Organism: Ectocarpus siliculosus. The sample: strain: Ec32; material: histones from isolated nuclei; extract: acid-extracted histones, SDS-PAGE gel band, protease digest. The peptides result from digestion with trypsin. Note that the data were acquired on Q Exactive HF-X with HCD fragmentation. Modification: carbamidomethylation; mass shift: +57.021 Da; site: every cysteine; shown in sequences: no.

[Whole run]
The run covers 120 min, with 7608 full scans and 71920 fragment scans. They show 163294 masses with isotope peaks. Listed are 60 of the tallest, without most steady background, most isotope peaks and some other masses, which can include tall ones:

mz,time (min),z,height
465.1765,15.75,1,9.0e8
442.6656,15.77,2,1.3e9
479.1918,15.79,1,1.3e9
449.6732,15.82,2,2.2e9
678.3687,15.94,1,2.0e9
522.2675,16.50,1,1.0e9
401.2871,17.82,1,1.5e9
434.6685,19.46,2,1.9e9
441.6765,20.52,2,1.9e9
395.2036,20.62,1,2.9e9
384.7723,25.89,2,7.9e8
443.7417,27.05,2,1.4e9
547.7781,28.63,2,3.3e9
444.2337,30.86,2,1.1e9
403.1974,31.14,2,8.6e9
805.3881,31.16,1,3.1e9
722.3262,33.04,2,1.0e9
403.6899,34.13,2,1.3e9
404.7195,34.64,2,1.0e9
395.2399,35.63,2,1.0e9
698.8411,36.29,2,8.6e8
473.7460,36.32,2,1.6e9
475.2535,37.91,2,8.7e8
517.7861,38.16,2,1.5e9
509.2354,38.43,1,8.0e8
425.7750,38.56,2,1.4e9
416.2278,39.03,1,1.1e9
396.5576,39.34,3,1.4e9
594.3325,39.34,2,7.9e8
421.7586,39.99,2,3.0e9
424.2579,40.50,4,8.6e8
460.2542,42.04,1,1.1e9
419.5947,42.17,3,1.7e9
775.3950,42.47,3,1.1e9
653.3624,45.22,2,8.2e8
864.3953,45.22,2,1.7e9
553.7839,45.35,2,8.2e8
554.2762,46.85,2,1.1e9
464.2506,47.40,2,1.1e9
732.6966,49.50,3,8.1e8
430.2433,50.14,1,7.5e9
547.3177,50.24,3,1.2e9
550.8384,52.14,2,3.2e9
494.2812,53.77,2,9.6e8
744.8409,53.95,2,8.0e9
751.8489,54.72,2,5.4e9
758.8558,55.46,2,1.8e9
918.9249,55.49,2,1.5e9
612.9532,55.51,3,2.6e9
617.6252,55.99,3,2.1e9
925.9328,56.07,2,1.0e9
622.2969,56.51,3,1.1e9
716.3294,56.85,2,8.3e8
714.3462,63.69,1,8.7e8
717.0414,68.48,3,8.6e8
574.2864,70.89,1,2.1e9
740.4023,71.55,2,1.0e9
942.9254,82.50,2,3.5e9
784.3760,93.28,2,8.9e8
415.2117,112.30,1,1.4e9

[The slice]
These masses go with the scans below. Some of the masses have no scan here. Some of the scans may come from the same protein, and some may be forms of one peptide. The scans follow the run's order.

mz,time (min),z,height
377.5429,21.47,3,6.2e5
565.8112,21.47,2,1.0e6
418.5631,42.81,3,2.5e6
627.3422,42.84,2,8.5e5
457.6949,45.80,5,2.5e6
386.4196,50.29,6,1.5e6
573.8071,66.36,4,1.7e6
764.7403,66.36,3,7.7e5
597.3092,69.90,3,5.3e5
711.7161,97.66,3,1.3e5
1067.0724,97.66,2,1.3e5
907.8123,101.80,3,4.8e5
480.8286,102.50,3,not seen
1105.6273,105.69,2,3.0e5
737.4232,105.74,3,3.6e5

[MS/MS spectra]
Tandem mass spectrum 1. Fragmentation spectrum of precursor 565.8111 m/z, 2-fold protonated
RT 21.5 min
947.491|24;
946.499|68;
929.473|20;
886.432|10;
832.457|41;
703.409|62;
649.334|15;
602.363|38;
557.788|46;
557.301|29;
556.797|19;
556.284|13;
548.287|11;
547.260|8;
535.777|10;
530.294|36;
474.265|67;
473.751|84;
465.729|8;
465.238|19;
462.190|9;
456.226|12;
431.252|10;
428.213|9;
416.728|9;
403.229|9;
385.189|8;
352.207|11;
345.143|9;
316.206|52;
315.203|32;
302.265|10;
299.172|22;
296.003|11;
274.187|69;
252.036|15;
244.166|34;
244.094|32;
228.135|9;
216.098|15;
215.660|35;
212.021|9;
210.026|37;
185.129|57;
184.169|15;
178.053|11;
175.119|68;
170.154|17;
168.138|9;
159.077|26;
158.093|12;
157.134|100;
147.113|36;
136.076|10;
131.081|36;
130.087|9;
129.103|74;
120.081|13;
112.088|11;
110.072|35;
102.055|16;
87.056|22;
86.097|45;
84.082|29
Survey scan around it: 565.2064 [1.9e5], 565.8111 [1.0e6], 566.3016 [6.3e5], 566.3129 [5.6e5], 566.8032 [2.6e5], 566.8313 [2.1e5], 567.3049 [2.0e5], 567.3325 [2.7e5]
Peptide matches: {"ALNETKAEVR": "very strong"}
From: Glucose-6-phosphate 1-dehydrogenase (G6PDH, D7FLD0)
Ions assigned: 84.082 = imm K-NH3, 86.097 = imm L/I, 87.056 = imm N, 102.055 = imm E, 112.088 = imm R-NH3, 157.134 = a2, 158.093 = y1-NH3, 175.119 = y1, 185.129 = b2, 216.098 = internal NE-CO, 228.135 = internal LN, 244.094 = internal NE, 274.187 = y2, 299.172 = b3, 345.143 = internal NET, 352.207 = y6++, 403.229 = y3, 416.728 = y7++, 428.213 = b4, 465.238 = y8-NH3++, 473.751 = y8++, 474.265 = y4, 530.294 = y9++, 557.301 = p-NH3++, 602.363 = y5, 703.409 = y6, 832.457 = y7, 929.473 = y8-NH3, 946.499 = y8

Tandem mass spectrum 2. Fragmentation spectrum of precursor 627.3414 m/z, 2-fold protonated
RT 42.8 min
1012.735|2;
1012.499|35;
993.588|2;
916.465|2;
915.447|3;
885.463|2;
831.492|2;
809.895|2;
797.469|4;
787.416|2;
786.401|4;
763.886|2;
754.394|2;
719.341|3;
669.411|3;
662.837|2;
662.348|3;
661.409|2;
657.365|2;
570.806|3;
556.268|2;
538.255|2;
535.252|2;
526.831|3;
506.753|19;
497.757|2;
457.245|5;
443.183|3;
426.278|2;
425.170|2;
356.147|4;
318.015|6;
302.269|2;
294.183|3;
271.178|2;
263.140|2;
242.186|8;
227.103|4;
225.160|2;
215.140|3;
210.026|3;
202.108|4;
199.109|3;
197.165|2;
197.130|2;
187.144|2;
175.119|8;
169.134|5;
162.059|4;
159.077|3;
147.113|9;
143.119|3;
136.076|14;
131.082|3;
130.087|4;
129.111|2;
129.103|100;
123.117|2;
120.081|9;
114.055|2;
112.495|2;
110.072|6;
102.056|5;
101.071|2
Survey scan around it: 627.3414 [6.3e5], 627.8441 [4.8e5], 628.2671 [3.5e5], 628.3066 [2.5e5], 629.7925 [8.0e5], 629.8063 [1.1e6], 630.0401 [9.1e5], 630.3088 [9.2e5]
Peptide matches: {"LKPEESIYFK": "very strong"}
From: Glucose-6-phosphate 1-dehydrogenase (G6PDH, D7FLD0)
Ions assigned: 102.056 = imm E, 120.081 = imm F, 129.103 = y1-H2O, 130.087 = y1-NH3, 136.076 = imm Y, 147.113 = y1, 225.160 = b2-NH3, 242.186 = b2, 294.183 = y2, 356.147 = internal PEE, 457.245 = y3, 506.753 = y8++, 570.806 = y9++, 657.365 = y5, 786.401 = y6, 915.447 = y7, 1012.499 = y8

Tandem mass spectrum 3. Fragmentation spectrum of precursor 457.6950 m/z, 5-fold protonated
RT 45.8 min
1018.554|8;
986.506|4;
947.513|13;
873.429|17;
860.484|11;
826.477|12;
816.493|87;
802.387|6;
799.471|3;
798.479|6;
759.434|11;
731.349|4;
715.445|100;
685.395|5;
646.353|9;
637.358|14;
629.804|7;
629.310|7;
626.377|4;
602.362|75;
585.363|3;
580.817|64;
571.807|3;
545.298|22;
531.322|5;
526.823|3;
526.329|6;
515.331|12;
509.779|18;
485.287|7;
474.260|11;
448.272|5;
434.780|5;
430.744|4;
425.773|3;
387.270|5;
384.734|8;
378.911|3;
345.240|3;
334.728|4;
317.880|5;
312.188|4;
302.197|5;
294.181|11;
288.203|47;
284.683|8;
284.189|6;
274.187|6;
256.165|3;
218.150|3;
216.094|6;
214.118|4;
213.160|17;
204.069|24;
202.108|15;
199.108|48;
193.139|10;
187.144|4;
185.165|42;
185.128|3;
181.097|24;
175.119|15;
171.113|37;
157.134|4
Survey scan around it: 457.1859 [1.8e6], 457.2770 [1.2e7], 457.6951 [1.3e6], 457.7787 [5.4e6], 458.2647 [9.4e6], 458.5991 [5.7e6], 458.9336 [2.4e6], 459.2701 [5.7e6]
Peptide matches: no reliable match

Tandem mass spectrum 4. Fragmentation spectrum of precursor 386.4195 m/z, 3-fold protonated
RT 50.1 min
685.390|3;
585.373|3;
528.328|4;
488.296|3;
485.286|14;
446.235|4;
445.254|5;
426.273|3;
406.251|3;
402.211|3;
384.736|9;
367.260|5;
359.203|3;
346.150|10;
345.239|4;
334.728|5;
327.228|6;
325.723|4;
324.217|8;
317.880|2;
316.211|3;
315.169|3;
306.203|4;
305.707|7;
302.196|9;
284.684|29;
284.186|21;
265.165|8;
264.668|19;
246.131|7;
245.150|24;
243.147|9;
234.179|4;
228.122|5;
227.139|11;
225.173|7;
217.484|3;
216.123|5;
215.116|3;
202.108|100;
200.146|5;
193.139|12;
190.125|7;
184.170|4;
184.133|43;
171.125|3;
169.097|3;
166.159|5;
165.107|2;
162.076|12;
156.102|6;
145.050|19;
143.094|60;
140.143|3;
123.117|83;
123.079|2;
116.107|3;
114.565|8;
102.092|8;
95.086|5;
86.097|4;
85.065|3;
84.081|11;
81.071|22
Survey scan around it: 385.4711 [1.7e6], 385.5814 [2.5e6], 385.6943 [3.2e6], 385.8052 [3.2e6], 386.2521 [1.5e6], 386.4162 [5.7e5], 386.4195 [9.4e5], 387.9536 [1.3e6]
Peptide matches: no confident match

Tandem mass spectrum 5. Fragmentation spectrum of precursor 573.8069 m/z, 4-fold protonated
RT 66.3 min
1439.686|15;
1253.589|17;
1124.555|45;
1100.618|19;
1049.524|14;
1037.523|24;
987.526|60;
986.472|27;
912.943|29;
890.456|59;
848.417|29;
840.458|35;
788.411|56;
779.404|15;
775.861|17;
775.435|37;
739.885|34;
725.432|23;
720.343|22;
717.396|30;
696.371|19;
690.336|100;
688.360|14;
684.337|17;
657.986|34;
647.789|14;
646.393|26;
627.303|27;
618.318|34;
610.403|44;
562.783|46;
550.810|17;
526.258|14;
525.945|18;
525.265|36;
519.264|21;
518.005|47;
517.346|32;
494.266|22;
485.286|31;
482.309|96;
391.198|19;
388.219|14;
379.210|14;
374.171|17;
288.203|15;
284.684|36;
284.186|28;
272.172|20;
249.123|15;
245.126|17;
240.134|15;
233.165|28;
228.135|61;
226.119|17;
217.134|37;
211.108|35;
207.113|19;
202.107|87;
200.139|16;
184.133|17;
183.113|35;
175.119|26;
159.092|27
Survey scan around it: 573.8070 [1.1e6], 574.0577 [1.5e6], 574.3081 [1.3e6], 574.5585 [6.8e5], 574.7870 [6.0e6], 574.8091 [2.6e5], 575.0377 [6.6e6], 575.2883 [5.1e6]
Peptide matches: {"VQFKDVPSGSFLFDDKPLPR": "very strong"}
From: Glucose-6-phosphate 1-dehydrogenase (G6PDH, D7FLD0)
Ions assigned: 175.119 = y1, 200.139 = a2, 211.108 = b2-NH3, 228.135 = b2, 272.172 = y2, 391.198 = internal FKD, 482.309 = y4, 485.286 = b4-H2O, 494.266 = y8++, 525.945 = y14+++, 550.810 = y9++, 610.403 = y5, 696.371 = y12++, 717.396 = b6, 725.432 = y6, 739.885 = y13++, 779.404 = y14-H2O++, 788.411 = y14++, 840.458 = y7, 987.526 = y8, 1100.618 = y9
Probable co-eluting peptide: INPFEKQWESFDEETKLR/4 at m/z 574.79, with 288.203 = y2, 517.346 = y4, 646.393 = y5, 775.435 = y6, 890.456 = y7, 1037.523 = y8, 1124.555 = y9, 1439.686 = y11

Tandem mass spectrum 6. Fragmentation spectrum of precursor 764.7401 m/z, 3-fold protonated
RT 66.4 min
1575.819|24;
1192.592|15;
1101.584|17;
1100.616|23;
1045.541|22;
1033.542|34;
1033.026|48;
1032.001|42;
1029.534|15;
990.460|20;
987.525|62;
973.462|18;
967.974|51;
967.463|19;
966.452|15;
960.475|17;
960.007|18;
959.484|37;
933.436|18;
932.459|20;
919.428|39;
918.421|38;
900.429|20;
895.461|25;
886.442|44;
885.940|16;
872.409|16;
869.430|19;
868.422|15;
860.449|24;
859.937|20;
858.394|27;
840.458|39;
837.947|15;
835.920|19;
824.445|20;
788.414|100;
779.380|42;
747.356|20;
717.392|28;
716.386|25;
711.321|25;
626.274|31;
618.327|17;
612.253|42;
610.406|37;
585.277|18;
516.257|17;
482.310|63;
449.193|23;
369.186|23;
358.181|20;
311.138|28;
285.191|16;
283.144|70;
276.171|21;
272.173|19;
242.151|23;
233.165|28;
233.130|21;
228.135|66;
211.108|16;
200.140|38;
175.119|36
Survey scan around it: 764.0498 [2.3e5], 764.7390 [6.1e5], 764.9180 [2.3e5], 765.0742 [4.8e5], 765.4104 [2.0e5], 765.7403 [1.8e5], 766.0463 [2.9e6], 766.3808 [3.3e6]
Same neutral mass as scan 5, in a different charge state and at about the same time. The peaks in common include scan 5's y1, y2, y4, y5, y7, y8, y9 and y14++.
Peptide matches: {"VQFKDVPSGSFLFDDKPLPR": "very strong"}
From: Glucose-6-phosphate 1-dehydrogenase (G6PDH, D7FLD0)
Ions assigned: 175.119 = y1, 200.140 = a2, 211.108 = b2-NH3, 228.135 = b2, 272.173 = y2, 276.171 = internal FK, 358.181 = b3-NH3, 482.310 = y4, 610.406 = y5, 618.327 = b5, 717.392 = b6, 788.414 = y14++, 837.947 = y15++, 840.458 = y7, 895.461 = y16++, 987.525 = y8, 1045.541 = b10, 1100.616 = y9, 1192.592 = b11, 1575.819 = y14

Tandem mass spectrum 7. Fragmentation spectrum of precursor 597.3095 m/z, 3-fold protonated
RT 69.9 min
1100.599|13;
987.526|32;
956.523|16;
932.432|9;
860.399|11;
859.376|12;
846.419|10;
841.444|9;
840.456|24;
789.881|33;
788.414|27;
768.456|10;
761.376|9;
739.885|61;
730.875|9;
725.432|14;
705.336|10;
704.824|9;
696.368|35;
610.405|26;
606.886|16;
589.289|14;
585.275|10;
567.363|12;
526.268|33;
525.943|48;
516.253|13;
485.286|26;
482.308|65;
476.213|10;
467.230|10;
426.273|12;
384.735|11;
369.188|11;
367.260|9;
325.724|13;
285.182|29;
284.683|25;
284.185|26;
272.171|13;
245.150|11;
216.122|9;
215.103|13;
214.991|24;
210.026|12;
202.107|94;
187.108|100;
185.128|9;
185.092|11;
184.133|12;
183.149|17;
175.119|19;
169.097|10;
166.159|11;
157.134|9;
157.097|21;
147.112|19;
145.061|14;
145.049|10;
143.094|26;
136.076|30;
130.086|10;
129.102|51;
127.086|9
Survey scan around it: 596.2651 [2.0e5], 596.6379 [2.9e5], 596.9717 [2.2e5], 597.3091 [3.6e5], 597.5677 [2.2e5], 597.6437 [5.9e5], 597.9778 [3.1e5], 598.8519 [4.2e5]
Against scan 6, the neutral mass is about 502.29 Da lighter. Recurring here: scan 6's y1, y2, y4, y5, y7, y8, y9 and y14++. Moved by the same mass: that scan's b6 to 215.103 (b2 here).
Peptide matches: {"DVPSGSFLFDDKPLPR": "very strong"}
From: Glucose-6-phosphate 1-dehydrogenase (G6PDH, D7FLD0)
Ions assigned: 175.119 = y1, 187.108 = a2, 215.103 = b2, 272.171 = y2, 476.213 = internal PSGSF, 482.308 = y4, 525.943 = y14+++, 610.405 = y5, 696.368 = y12++, 725.432 = y6, 730.875 = y13-H2O++, 739.885 = y13++, 788.414 = y14++, 840.456 = y7, 987.526 = y8, 1100.599 = y9

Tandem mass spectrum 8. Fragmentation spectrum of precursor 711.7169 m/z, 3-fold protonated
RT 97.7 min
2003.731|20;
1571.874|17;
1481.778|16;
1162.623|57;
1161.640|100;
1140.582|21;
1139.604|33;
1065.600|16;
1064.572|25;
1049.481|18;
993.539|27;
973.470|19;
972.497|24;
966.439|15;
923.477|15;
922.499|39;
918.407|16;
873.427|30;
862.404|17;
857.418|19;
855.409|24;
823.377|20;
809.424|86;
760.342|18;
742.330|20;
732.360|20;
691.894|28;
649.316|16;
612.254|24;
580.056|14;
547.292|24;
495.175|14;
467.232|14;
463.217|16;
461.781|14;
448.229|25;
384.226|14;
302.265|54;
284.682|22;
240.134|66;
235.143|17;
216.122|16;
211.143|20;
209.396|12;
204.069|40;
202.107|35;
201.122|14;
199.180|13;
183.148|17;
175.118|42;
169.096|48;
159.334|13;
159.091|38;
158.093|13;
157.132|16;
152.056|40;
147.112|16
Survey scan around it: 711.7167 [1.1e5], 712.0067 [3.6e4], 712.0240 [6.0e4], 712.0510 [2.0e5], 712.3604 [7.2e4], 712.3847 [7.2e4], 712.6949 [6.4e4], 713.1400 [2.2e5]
Peptide matches: {"AASSLSDAGLVPAALVYVSWR": "very strong"}
From: PUB domain-containing protein (Esi_0245_0033, D7FT67)
Ions assigned: 158.093 = y1-NH3, 159.091 = imm W, 175.118 = y1, 240.134 = internal PAA, 448.229 = y3, 547.292 = y4, 742.330 = b9-H2O, 760.342 = b9, 809.424 = y6, 855.409 = b10-H2O, 873.427 = b10, 922.499 = y7, 972.497 = b11, 993.539 = y8, 1064.572 = y9, 1140.582 = b13, 1161.640 = y10

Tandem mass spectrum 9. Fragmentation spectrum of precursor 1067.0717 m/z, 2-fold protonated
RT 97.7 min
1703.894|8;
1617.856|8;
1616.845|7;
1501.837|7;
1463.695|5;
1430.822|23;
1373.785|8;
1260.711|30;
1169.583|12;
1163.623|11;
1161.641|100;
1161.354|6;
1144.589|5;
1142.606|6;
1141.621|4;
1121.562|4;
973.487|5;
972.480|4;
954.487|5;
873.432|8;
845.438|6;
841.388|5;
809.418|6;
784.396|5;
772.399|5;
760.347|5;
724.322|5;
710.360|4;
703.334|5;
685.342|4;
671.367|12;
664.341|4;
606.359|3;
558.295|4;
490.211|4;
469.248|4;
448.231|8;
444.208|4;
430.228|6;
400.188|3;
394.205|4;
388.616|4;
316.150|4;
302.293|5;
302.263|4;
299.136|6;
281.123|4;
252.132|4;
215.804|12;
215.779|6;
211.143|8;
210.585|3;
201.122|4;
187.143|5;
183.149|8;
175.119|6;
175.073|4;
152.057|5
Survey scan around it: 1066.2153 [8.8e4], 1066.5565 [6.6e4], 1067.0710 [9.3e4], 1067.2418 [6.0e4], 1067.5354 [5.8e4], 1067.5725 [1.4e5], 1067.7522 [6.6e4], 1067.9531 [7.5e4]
The same neutral mass as scan 8, in a different charge state and at about the same time. The peaks in common include scan 8's b9, b10, b11, y1, y3, y6 and y10.
Peptide matches: {"AASSLSDAGLVPAALVYVSWR": "very strong"}
From: PUB domain-containing protein (Esi_0245_0033, D7FT67)
Ions assigned: 175.073 = internal SS, 175.119 = y1, 201.122 = internal SL, 299.136 = b4-H2O, 316.150 = internal LSD, 430.228 = b5, 448.231 = y3, 703.334 = b8, 710.360 = y5, 760.347 = b9, 809.418 = y6, 845.438 = a10, 873.432 = b10, 954.487 = b11-H2O, 972.480 = b11, 973.487 = b11 isotope, 1161.641 = y10, 1260.711 = y11, 1373.785 = y12, 1430.822 = y13, 1501.837 = y14, 1703.894 = y16

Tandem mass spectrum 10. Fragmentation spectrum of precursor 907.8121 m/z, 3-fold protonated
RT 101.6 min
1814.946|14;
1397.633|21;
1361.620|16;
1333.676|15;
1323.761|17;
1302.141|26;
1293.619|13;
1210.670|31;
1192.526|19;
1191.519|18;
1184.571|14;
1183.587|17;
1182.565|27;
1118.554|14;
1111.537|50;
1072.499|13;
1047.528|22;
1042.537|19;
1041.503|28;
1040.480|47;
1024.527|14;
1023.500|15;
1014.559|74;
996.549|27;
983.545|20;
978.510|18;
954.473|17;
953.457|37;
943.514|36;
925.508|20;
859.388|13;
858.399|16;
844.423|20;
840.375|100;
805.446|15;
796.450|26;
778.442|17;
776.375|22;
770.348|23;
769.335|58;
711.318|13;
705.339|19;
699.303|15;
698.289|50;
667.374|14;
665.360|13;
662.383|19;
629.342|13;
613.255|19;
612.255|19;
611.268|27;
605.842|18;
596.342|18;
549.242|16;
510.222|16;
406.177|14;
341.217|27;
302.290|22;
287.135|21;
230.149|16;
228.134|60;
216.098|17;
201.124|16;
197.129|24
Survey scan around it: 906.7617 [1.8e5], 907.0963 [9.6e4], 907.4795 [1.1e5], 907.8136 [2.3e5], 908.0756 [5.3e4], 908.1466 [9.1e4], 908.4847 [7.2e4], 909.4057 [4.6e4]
Peptide matches: no confident match

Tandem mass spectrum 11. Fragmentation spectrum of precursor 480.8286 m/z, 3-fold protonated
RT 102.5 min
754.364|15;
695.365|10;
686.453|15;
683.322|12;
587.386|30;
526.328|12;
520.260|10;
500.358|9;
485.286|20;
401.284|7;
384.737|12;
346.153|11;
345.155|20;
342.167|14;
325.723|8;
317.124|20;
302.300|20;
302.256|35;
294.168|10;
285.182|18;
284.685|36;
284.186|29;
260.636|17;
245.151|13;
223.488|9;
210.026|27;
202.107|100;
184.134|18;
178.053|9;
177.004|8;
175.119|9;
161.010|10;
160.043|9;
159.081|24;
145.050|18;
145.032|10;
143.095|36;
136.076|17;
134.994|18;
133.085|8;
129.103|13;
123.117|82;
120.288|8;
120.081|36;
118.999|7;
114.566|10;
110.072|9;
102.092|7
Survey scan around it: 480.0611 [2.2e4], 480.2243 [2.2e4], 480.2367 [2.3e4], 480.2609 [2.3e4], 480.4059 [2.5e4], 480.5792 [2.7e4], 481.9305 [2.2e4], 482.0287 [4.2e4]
Peptide matches: no reliable match

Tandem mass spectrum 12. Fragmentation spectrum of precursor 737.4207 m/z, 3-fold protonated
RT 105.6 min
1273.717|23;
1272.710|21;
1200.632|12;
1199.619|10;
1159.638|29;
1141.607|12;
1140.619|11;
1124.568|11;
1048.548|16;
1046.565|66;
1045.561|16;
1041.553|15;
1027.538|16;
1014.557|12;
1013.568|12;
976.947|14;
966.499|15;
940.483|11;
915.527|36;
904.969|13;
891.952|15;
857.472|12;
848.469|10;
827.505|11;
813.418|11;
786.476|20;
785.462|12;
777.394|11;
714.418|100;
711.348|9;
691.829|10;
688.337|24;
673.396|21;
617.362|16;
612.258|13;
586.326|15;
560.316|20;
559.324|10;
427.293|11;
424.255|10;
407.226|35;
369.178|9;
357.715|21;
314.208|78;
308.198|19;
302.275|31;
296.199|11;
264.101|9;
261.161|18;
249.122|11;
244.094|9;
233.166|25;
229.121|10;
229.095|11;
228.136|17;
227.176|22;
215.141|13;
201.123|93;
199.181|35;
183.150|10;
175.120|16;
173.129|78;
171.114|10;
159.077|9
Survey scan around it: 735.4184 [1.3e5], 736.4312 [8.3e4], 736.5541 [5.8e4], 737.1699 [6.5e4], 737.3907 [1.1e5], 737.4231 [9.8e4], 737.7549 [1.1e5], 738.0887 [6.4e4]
Peptide matches: {"IFTPVLNLIDAGEIPPLPYK": "strong"}
From: Glucose-6-phosphate 1-dehydrogenase (G6PDH, D7FLD0)
Ions assigned: 233.166 = a2, 261.161 = b2, 357.715 = y6++, 407.226 = y3, 617.362 = y5, 714.418 = y6, 785.462 = b7, 827.505 = y7, 1013.568 = y9, 1199.619 = y11, 1200.632 = y11 isotope

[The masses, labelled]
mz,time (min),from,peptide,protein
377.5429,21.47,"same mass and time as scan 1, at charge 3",ALNETKAEVR,G6PDH
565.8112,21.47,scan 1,ALNETKAEVR,G6PDH
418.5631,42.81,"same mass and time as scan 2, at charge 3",LKPEESIYFK,G6PDH
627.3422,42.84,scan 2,LKPEESIYFK,G6PDH
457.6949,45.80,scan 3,not assigned,-
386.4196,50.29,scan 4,not assigned,-
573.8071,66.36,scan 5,VQFKDVPSGSFLFDDKPLPR,G6PDH
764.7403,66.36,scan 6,VQFKDVPSGSFLFDDKPLPR,G6PDH
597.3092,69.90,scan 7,DVPSGSFLFDDKPLPR,G6PDH
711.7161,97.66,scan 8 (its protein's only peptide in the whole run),AASSLSDAGLVPAALVYVSWR,PUB domain-containing protein (D7FT67) (rests on one peptide)
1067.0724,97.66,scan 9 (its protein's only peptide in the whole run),AASSLSDAGLVPAALVYVSWR,PUB domain-containing protein (D7FT67) (rests on one peptide)
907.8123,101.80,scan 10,not assigned,-
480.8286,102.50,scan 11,not assigned,-
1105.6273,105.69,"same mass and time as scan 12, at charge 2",IFTPVLNLIDAGEIPPLPYK,G6PDH
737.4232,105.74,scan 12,IFTPVLNLIDAGEIPPLPYK,G6PDH

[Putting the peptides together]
- Scans 1, 2, 5, 6, 7 and 12: 5 peptides of Glucose-6-phosphate 1-dehydrogenase (G6PDH, D7FLD0). These scans cover residues 370-399, 406-415 and 476-495 of its 529 residues.